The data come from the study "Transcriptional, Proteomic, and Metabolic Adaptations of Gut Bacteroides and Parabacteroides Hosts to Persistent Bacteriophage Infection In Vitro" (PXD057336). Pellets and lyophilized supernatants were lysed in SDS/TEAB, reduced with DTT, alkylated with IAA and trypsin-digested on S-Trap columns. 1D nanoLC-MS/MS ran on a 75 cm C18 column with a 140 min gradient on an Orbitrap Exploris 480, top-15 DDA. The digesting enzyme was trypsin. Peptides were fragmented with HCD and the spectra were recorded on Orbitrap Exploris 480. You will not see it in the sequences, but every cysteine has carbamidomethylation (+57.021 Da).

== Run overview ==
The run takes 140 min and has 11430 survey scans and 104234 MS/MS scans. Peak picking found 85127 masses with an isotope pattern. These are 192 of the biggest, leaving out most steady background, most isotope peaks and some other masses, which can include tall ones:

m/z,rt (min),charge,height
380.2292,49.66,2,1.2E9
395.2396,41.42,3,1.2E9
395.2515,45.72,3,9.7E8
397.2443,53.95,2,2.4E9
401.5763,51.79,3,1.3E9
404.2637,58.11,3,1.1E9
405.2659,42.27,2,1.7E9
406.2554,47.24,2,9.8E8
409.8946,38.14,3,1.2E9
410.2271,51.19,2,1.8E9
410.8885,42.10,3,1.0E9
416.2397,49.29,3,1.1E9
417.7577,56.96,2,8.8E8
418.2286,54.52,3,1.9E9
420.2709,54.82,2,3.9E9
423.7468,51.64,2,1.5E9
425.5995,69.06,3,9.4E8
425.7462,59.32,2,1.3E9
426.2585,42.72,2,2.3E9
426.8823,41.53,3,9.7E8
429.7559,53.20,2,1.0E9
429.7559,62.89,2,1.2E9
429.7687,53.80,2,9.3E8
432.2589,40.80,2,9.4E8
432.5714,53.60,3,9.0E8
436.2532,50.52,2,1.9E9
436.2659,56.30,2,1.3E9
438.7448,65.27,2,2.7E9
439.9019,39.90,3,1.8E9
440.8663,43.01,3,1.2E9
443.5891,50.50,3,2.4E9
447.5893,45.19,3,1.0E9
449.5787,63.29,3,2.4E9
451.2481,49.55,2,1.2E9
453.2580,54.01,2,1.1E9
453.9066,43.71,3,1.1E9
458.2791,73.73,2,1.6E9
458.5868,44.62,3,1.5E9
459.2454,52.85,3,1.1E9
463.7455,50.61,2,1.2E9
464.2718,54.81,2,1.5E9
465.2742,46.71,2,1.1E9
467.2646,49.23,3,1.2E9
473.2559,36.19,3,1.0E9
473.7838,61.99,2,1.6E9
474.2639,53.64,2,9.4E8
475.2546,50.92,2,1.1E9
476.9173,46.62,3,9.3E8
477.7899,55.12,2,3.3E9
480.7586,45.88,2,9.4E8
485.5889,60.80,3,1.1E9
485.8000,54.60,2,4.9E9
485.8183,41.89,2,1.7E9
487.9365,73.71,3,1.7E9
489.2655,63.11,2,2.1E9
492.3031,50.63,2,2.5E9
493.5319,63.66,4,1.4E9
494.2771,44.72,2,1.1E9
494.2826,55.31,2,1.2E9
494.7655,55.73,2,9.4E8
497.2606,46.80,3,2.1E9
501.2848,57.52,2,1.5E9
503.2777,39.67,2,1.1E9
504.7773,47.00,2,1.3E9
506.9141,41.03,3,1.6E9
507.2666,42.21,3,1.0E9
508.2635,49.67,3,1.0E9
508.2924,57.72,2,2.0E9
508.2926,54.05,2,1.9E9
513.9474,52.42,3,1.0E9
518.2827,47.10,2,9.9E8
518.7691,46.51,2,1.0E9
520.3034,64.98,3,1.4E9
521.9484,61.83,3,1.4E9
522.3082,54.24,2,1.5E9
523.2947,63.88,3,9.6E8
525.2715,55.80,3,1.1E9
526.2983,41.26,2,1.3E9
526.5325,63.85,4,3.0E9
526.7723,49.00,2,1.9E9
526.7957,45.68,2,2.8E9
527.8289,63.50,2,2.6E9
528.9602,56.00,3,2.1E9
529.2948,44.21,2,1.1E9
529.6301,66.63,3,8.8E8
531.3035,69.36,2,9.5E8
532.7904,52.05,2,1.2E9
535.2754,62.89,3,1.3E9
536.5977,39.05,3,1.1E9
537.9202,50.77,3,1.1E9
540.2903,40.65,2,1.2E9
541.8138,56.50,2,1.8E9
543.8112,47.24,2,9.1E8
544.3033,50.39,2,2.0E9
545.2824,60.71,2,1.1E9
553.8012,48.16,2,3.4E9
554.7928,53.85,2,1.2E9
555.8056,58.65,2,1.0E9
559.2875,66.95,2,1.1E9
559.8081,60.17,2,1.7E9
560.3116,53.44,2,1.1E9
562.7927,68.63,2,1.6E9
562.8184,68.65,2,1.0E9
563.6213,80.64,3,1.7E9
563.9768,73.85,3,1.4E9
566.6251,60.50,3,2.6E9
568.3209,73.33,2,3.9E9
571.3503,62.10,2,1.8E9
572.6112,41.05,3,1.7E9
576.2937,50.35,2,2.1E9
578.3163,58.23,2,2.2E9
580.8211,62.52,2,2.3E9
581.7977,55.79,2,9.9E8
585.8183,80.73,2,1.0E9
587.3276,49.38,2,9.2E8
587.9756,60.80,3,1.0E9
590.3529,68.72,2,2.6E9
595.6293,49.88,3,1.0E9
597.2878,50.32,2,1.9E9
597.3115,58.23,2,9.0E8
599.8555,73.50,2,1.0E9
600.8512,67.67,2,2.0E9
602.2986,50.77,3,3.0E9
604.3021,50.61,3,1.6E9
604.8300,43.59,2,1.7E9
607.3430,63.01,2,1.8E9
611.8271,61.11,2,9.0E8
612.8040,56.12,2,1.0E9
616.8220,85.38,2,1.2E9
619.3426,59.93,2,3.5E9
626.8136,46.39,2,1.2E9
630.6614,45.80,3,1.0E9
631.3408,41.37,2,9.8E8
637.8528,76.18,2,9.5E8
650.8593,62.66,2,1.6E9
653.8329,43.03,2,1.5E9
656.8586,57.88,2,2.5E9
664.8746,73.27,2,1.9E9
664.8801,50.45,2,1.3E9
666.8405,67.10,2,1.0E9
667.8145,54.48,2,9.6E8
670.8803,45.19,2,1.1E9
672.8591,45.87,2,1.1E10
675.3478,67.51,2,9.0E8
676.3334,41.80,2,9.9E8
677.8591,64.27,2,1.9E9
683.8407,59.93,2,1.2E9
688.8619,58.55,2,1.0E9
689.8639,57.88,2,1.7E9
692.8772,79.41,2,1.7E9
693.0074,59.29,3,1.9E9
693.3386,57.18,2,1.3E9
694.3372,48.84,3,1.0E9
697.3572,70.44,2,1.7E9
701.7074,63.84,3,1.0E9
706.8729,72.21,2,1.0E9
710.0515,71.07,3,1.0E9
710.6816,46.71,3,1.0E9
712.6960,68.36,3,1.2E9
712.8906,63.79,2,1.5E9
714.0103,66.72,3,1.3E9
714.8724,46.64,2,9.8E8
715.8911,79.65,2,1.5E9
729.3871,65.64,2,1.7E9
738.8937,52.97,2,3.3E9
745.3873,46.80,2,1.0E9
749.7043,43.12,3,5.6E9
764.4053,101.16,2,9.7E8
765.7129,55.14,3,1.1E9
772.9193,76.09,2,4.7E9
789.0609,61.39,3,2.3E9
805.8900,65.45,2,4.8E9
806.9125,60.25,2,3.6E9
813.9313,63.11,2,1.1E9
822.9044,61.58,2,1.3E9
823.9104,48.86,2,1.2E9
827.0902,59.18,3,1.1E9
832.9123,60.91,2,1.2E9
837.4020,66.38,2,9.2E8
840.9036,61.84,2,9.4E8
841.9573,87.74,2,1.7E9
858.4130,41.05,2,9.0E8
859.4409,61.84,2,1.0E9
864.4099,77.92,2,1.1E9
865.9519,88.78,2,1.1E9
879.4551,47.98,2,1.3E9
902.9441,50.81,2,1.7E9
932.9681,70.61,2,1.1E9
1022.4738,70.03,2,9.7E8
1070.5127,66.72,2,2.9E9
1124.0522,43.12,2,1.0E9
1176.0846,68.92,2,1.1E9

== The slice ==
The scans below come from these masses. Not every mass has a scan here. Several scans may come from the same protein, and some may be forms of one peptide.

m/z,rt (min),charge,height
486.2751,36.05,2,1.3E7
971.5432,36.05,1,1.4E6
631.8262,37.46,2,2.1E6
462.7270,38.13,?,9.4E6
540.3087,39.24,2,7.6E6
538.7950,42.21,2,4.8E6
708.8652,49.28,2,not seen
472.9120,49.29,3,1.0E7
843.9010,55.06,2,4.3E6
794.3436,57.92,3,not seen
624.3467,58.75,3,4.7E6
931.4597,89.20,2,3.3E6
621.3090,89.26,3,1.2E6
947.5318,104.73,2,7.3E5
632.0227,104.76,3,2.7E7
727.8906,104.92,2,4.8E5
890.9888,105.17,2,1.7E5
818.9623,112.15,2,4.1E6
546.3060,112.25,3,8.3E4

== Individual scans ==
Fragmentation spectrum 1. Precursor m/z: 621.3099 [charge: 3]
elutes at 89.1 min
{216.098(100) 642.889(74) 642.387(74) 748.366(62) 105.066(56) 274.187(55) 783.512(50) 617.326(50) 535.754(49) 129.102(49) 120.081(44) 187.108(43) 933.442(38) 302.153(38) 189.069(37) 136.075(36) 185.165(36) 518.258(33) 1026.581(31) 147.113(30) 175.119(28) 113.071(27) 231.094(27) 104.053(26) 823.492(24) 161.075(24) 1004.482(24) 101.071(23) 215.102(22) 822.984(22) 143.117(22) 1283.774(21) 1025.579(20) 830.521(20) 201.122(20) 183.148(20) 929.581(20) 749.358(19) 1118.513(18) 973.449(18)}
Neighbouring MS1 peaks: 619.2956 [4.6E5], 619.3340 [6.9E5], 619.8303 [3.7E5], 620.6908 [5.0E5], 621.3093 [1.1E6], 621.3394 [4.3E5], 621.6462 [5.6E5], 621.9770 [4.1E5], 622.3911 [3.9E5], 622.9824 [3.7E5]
Rank 1: GMLVTELNAGQMVEDVR
Confidence: 0.99
Other contenders: none
Annotation:
175.119	y1
274.187	y2
518.258	y4
617.326	y5
748.366	y6
933.442	y8
1004.482	y9
189.069	b2
302.153	b3
161.075	a2
101.071	Imm-Q
104.053	Imm-M

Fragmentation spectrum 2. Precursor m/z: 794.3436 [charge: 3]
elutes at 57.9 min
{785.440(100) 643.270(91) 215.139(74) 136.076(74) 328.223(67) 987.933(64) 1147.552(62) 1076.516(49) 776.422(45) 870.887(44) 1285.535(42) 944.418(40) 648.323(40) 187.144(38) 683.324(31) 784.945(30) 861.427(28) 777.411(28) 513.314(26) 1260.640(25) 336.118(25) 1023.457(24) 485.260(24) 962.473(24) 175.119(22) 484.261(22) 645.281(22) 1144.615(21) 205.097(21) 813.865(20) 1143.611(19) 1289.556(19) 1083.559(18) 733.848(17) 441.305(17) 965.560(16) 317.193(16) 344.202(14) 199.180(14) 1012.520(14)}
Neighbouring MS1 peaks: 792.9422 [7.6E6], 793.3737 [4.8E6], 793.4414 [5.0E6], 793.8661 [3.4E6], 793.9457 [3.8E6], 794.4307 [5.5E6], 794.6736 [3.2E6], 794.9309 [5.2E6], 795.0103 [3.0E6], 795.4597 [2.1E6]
Rank 1: GDYASFNCTPYTGDDAESVRR
Confidence: 0.90
Other contenders: none
Annotation:
175.119	y1
683.324	y12++
733.848	y13++
813.865	y14++
870.887	y15++
944.418	y16++
987.933	y17++
1023.457	y18++
336.118	b3
136.076	Imm-Y
Likely also present: TIIIANTSNM[+15.9949]PVAAR/2 at m/z 794.43, with b2 215.139, y3 317.193, b3 328.223, b4 441.305, y5 513.314, y8 861.427, y9 962.473, y10 1076.516, y11 1147.552, y12 1260.640

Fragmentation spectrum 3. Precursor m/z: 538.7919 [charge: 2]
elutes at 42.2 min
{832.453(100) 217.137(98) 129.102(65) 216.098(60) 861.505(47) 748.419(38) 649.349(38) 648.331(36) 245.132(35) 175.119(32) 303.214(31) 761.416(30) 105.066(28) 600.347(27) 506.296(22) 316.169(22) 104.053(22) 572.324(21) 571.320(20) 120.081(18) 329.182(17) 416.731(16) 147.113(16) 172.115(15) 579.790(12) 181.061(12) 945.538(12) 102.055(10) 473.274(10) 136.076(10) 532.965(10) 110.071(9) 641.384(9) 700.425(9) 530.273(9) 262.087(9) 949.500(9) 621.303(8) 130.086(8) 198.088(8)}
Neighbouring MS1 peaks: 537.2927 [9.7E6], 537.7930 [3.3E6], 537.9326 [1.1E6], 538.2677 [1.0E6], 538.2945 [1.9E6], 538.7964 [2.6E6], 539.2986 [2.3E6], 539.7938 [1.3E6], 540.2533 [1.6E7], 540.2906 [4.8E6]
Rank 1: MIALTEDKR
Confidence: 0.99
Other contenders: none
Annotation:
175.119	y1
303.214	y2
648.331	y5
761.416	y6
832.453	y7
416.731	y7++
945.538	y8
473.274	y8++
245.132	b2
316.169	b3
217.137	a2
102.055	Imm-E
104.053	Imm-M

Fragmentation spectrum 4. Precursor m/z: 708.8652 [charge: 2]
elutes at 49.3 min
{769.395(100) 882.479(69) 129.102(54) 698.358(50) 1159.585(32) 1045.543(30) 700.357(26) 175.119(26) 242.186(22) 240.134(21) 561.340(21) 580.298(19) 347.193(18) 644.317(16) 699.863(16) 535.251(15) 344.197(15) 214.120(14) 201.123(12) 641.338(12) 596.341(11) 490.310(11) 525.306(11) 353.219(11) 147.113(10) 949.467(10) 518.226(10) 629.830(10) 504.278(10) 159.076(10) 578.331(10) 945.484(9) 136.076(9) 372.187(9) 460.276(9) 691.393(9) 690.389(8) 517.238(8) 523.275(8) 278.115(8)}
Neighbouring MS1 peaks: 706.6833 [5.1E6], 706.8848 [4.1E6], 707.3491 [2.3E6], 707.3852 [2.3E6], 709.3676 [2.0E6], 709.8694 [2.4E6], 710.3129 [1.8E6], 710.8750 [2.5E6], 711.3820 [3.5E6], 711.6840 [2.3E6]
Rank 1: GTVNYIAGHTLDR
Confidence: 0.99
Other contenders: none
Annotation:
175.119	y1
504.278	y4
641.338	y5
698.358	y6
769.395	y7
882.479	y8
1045.543	y9
523.275	y9++
1159.585	y10
580.298	y10++
629.830	y11++
159.076	b2
372.187	b4
535.251	b5
240.134	b3-H2O
517.238	b5-H2O
518.226	b5-NH3
699.863	p-H2O++
700.357	p-NH3++
201.123	internal TV
214.120	internal VN
278.115	internal NY
136.076	Imm-Y

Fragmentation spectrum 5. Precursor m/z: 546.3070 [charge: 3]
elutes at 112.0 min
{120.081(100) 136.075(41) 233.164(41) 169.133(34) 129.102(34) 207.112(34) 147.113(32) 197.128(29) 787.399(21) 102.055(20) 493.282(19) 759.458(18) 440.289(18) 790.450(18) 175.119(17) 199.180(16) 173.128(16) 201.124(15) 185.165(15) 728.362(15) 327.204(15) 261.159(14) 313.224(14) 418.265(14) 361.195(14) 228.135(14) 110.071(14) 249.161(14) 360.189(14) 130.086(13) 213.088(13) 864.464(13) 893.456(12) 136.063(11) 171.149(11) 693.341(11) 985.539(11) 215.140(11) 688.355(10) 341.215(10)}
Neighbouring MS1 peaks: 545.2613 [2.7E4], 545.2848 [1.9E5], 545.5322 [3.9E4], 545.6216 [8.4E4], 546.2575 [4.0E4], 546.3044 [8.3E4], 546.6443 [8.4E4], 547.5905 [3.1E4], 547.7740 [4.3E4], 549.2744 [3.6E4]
Rank 1: LGGIVPDPEEIVSALK
Confidence: 0.90
Other contenders: none
Annotation:
147.113	y1
418.265	y4
759.458	y7
985.539	y9
493.282	y9++
228.135	b3
341.215	b4
440.289	b5
129.102	y1-H2O
130.086	y1-NH3
313.224	y3-H2O
201.124	y4-NH3++
327.204	internal GGIV
102.055	Imm-E

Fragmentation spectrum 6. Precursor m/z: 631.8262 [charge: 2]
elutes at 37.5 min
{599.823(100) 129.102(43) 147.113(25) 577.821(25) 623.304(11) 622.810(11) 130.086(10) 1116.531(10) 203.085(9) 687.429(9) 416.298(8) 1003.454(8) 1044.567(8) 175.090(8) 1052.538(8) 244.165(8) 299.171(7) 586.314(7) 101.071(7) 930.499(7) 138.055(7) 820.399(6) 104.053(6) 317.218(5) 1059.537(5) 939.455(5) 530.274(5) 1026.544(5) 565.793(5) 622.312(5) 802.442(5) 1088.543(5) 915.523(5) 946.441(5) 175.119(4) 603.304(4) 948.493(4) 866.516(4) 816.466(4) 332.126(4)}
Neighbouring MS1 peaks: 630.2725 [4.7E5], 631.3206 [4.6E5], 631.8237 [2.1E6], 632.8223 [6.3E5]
Rank 1: AM[+15.9949]ELAREEGIK
Confidence: 0.99
Other contenders: none
Annotation:
147.113	y1
317.218	y3
802.442	y7
915.523	y8
1044.567	y9
1003.454	b9
1116.531	b10
129.102	y1-H2O
130.086	y1-NH3
939.455	b9-CH4SO
1052.538	b10-CH4SO
1088.543	a10
599.823	p-CH4SO++
623.304	p-NH3++
104.053	Imm-M
Likely also present: MAENEGVDIRK/2 at m/z 631.31, with b2 203.085, b3 332.126, y3 416.298, y8 930.499, y9 1059.537

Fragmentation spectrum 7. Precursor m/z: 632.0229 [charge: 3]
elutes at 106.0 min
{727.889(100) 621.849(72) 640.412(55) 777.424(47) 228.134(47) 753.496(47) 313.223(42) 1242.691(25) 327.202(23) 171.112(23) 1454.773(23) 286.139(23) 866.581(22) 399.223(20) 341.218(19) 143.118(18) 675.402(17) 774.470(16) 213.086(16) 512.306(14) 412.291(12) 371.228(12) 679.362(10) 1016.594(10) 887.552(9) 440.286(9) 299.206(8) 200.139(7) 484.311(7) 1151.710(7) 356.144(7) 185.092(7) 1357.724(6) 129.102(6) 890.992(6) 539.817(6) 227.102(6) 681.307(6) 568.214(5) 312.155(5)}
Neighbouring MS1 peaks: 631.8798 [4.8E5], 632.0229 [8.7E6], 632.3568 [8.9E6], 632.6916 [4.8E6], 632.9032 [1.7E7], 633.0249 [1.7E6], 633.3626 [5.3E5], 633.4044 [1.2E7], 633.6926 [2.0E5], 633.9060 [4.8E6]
Compared with scan 5, the neutral mass is about 257.15 Da heavier. The peaks in common include scan 5's b3, b4 and b5. Moved by the same mass, divided by the ion's charge: scan 5's y4 to 675.402 (y6 here), y7 to 1016.594 (y9 here), y9 to 1242.691 (y11 here), y9++ to 621.849 (y11++ here).
Rank 1: LGGIVPDPEEIVSALKEK
Confidence: 0.99
Other contenders: none
Annotation:
675.402	y6
774.470	y7
887.552	y8
1016.594	y9
1242.691	y11
621.849	y11++
1357.724	y12
679.362	y12++
1454.773	y13
727.889	y13++
777.424	y14++
890.992	y17++
171.112	b2
228.134	b3
341.218	b4
440.286	b5
129.102	y1-H2O
143.118	a2
200.139	a3
313.223	a4
412.291	a5
185.092	internal PD-CO
213.086	internal PD
227.102	internal PE
312.155	internal VPD
327.202	internal GGIV
356.144	internal PEE
371.228	internal LKE
681.307	internal PDPEEI
Likely also present: IGDLILPIAAIR/2 at m/z 632.90, with b3 286.139, b4 399.223, b5 512.306, y6 640.412, y7 753.496, y8 866.581, y11 1151.710

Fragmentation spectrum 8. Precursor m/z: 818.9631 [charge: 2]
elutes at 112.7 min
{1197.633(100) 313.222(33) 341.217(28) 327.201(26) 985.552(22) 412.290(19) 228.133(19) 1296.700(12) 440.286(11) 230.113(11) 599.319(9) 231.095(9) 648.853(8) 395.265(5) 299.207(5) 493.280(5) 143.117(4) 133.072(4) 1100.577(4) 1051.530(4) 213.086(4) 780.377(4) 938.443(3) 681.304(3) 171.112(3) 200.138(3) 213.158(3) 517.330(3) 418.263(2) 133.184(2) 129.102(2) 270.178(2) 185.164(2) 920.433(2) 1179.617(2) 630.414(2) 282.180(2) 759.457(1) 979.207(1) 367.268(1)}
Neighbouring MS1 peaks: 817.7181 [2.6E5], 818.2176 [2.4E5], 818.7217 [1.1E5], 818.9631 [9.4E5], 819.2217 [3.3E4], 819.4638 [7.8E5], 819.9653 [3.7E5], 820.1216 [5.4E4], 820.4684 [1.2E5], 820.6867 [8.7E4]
The same neutral mass as scan 5, in a different charge state. The peaks in common include scan 5's b3, b4, b5, y4, y7, y9 and y9++.
Rank 1: LGGIVPDPEEIVSALK
Confidence: 0.99
Other contenders: none
Annotation:
418.263	y4
517.330	y5
630.414	y6
759.457	y7
985.552	y9
493.280	y9++
1100.577	y10
1197.633	y11
599.319	y11++
1296.700	y12
648.853	y12++
171.112	b2
228.133	b3
341.217	b4
440.286	b5
129.102	y1-H2O
313.222	y3-H2O
1179.617	y11-H2O
143.117	a2
200.138	a3
412.290	a5
185.164	internal IV-CO
213.086	internal PD
213.158	internal IV
270.178	internal GIV
327.201	internal GGIV
681.304	internal PDPEEI

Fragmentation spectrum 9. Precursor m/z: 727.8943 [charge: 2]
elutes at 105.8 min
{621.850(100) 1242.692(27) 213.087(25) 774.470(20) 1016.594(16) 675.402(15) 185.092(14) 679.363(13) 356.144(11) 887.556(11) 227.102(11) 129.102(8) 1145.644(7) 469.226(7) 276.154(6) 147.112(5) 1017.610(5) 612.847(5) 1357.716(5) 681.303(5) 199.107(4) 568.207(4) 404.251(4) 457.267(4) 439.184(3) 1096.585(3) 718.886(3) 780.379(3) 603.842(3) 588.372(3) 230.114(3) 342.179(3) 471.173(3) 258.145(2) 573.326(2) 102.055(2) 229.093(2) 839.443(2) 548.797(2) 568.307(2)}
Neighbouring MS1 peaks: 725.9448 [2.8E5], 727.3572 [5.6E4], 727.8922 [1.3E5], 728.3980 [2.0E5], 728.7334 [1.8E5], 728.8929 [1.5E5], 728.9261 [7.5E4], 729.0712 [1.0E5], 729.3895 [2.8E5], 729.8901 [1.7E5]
Compared with scan 7, the neutral mass is about 439.27 Da lighter. Recurring here: scan 7's y6, y7, y8, y9, y11, y11++, y12 and y12++.
Rank 1: PDPEEIVSALKEK
Confidence: 0.99
Other contenders: none
Annotation:
147.112	y1
276.154	y2
404.251	y3
588.372	y5
675.402	y6
774.470	y7
887.556	y8
1016.594	y9
1145.644	y10
573.326	y10++
1242.692	y11
621.850	y11++
1357.716	y12
679.363	y12++
213.087	b2
439.184	b4
681.303	b6
780.379	b7
129.102	y1-H2O
258.145	y2-H2O
612.847	y11-H2O++
185.092	a2
718.886	p-H2O++
199.107	internal PE-CO
227.102	internal PE
356.144	internal PEE
469.226	internal PEEI
471.173	internal DPEE
102.055	Imm-E

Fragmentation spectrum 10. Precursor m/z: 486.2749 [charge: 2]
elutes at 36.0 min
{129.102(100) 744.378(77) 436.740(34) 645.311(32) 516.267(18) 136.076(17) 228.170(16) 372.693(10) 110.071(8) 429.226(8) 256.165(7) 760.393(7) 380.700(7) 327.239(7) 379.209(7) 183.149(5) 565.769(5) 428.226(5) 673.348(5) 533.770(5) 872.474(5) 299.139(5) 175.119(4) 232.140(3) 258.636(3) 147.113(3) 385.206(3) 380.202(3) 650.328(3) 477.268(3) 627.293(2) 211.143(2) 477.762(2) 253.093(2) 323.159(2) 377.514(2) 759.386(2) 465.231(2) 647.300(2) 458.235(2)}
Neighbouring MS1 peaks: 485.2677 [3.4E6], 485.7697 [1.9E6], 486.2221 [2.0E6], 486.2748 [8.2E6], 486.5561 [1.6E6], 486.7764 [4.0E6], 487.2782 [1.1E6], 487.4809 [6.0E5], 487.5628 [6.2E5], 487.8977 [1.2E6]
Rank 1: VKVEHFGR
Confidence: 0.99
Other contenders: none
Annotation:
175.119	y1
232.140	y2
379.209	y3
516.267	y4
258.636	y4++
645.311	y5
323.159	y5++
744.378	y6
372.693	y6++
872.474	y7
436.740	y7++
228.170	b2
327.239	b3
627.293	y5-H2O
428.226	y7-NH3++
211.143	b2-NH3
477.268	p-H2O++
477.762	p-NH3++
110.071	Imm-H

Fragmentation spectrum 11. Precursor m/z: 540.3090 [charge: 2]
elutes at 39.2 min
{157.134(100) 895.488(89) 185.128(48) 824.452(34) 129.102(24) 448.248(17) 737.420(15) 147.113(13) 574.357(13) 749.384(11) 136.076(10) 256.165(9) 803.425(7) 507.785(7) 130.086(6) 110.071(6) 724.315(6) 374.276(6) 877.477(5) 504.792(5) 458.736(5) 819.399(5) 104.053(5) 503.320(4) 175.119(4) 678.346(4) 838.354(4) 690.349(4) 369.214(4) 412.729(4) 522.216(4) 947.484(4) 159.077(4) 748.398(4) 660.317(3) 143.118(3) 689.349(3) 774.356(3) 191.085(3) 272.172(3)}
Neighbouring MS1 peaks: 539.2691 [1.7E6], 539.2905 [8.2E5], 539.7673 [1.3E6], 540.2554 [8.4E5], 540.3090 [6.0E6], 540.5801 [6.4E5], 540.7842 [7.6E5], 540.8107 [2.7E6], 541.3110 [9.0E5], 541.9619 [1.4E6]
Rank 1: AIASYAEKVK
Confidence: 0.99
Other contenders: none
Annotation:
147.113	y1
374.276	y3
503.320	y4
574.357	y5
737.420	y6
369.214	y6++
824.452	y7
412.729	y7++
895.488	y8
448.248	y8++
504.792	y9++
185.128	b2
256.165	b3
129.102	y1-H2O
130.086	y1-NH3
877.477	y8-H2O
157.134	a2
159.077	internal AS
136.076	Imm-Y

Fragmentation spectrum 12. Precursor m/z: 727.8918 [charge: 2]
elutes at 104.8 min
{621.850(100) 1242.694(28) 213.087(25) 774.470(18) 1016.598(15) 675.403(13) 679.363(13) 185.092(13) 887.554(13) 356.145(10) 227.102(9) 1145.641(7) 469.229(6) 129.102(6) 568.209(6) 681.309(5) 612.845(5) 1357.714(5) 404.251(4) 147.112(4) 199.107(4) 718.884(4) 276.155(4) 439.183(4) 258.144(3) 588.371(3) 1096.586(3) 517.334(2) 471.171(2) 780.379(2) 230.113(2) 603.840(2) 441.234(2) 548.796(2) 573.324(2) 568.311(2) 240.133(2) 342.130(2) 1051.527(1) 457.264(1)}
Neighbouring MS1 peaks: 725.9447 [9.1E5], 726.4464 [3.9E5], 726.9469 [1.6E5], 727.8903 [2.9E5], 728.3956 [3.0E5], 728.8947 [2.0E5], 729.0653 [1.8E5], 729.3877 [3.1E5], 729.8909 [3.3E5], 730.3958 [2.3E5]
The same precursor as scan 9. Recurring here: that scan's y8, y9, y10, y10++, y11, y11++, y12 and y12++.
Rank 1: PDPEEIVSALKEK
Confidence: 0.99
Other contenders: none
Annotation:
147.112	y1
276.155	y2
404.251	y3
517.334	y4
588.371	y5
675.403	y6
774.470	y7
887.554	y8
1016.598	y9
1145.641	y10
573.324	y10++
1242.694	y11
621.850	y11++
1357.714	y12
679.363	y12++
213.087	b2
439.183	b4
681.309	b6
780.379	b7
1051.527	b10
129.102	y1-H2O
258.144	y2-H2O
612.845	y11-H2O++
185.092	a2
718.884	p-H2O++
199.107	internal PE-CO
227.102	internal PE
342.130	internal DPE
356.145	internal PEE
469.229	internal PEEI
471.171	internal DPEE

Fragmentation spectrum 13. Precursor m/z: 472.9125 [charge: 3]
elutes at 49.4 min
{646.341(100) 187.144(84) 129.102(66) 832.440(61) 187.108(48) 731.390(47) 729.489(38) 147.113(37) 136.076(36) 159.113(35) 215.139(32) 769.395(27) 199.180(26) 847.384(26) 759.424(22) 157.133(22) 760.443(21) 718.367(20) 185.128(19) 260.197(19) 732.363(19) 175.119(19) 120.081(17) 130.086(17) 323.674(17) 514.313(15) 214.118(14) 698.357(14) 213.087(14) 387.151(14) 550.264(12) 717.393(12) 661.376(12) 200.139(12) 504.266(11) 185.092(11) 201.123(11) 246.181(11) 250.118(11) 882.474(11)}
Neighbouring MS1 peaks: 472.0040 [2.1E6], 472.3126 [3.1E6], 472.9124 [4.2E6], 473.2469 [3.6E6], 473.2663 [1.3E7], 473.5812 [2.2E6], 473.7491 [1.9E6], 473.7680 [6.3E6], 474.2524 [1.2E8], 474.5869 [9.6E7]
Same neutral mass as scan 4, at another charge and at about the same time. Shared peaks include scan 4's y1, y6, y7 and y8.
Rank 1: GTVNYIAGHTLDR
Confidence: 0.90
Other contenders: none
Annotation:
175.119	y1
698.357	y6
769.395	y7
882.474	y8
136.076	Imm-Y

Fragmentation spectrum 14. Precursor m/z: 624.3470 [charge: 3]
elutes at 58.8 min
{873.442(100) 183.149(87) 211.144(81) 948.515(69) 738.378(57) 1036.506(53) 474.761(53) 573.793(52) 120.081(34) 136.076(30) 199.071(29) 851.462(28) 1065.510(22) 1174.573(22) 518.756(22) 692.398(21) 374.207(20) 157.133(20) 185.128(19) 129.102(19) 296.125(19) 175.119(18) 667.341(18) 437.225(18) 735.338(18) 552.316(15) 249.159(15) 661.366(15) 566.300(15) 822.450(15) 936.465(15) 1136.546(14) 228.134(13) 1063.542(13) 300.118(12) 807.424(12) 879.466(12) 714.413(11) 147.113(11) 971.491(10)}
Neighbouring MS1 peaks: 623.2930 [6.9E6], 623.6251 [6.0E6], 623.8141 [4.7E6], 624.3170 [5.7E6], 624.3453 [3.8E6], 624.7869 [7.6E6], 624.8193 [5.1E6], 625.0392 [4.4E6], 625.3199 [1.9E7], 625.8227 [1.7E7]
Rank 1: LNDTTGNVIEKTPLVTR
Confidence: 0.90
Other contenders: none
Annotation:
175.119	y1
714.413	y13++
822.450	y15++
879.466	y16++
228.134	b2
Likely also present: LAEEDPTFTVK/2 at m/z 625.32, with y1 147.113, b2 185.128, y6 692.398, y7 807.424, y8 936.465, y9 1065.510, y10 1136.546

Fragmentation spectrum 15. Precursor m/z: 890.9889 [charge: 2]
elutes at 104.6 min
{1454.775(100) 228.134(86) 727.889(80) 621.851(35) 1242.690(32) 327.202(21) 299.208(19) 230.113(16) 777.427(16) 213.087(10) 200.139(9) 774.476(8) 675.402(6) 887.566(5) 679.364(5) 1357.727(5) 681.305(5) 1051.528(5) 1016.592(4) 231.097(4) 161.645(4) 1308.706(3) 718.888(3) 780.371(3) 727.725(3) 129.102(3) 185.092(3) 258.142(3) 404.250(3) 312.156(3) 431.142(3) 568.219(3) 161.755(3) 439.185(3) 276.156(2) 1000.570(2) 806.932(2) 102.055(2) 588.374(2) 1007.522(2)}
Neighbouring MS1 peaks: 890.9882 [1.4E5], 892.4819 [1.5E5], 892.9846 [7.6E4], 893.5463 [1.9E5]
Relative to scan 7, this peptide measures about 113.08 Da lighter. Shared peaks include scan 7's y9, y11, y11++, y12, y12++, y13, y13++ and y14++. Moved by the same mass: that scan's b4 to 228.134 (b3 here), b5 to 327.202 (b4 here).
Rank 1: GGIVPDPEEIVSALKEK
Confidence: 0.99
Other contenders: none
Annotation:
276.156	y2
404.250	y3
588.374	y5
675.402	y6
774.476	y7
887.566	y8
1016.592	y9
1242.690	y11
621.851	y11++
1357.727	y12
679.364	y12++
1454.775	y13
727.889	y13++
777.427	y14++
228.134	b3
327.202	b4
129.102	y1-H2O
258.142	y2-H2O
718.888	y13-H2O++
200.139	a3
299.208	a4
185.092	internal PD-CO
213.087	internal PD
312.156	internal VPD
439.185	internal PDPE
681.305	internal PDPEEI
102.055	Imm-E

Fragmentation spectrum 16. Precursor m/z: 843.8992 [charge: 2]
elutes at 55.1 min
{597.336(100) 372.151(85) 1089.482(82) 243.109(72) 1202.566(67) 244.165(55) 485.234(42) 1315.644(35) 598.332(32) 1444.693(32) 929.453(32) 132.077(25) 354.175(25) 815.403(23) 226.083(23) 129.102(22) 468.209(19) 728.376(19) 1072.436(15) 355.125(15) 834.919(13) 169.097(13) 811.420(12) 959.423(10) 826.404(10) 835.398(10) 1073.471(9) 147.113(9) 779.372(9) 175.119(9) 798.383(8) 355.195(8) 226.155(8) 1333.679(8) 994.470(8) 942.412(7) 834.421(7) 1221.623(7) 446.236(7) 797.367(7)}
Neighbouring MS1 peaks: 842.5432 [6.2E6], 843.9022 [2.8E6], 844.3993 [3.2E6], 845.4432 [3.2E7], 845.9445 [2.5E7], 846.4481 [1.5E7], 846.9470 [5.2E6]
Rank 1: NQELLCNSMPQQPK
Confidence: 0.99
Other contenders: none
Annotation:
147.113	y1
244.165	y2
597.336	y5
728.376	y6
815.403	y7
929.453	y8
1089.482	y9
1202.566	y10
1315.644	y11
1444.693	y12
243.109	b2
372.151	b3
485.234	b4
959.423	b8
129.102	y1-H2O
226.155	y2-H2O
355.195	y3-NH3
798.383	y7-NH3
226.083	b2-NH3
355.125	b3-NH3
468.209	b4-NH3
354.175	internal PQQ

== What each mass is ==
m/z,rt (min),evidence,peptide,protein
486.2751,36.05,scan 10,VKVEHFGR,vorB
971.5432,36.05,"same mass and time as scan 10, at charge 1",VKVEHFGR,vorB
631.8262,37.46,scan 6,AM[+15.9949]ELAREEGIK,vorB
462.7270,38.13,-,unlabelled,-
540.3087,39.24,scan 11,AIASYAEKVK,vorB
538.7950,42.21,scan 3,MIALTEDKR,pgeF
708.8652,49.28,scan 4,GTVNYIAGHTLDR,pgeF
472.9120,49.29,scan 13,GTVNYIAGHTLDR,pgeF
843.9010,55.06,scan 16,NQELLCNSMPQQPK,pgeF
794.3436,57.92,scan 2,GDYASFNCTPYTGDDAESVRR,pgeF
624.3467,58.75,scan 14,LNDTTGNVIEKTPLVTR,"Transporter, small conductance mechanosensitive ion channel MscS family protein (A0A139LJL0)"
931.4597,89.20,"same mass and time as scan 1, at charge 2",GMLVTELNAGQMVEDVR,vorB
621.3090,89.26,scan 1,GMLVTELNAGQMVEDVR,vorB
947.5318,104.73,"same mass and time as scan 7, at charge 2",LGGIVPDPEEIVSALKEK,vorB
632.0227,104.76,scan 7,LGGIVPDPEEIVSALKEK,vorB
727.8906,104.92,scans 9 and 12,PDPEEIVSALKEK,vorB
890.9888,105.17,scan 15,GGIVPDPEEIVSALKEK,vorB
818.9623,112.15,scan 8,LGGIVPDPEEIVSALK,vorB
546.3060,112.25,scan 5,LGGIVPDPEEIVSALK,vorB

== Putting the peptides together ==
- Scans 1, 5, 6, 7, 8, 9, 10, 11, 12 and 15: 8 peptides of 3-methyl-2-oxobutanoate dehydrogenase subunit VorB (vorB, A0A3E4ILB0, Bacteroides intestinalis). These scans cover residues 273-283, 299-325 and 332-357 of its 361 residues.
- Scans 2, 3, 4, 13 and 16: 4 peptides of Purine nucleoside phosphorylase (pgeF, A0AB37MBS0, Bacteroides intestinalis). These scans cover residues 1-9, 36-70 and 146-158 of its 273 residues.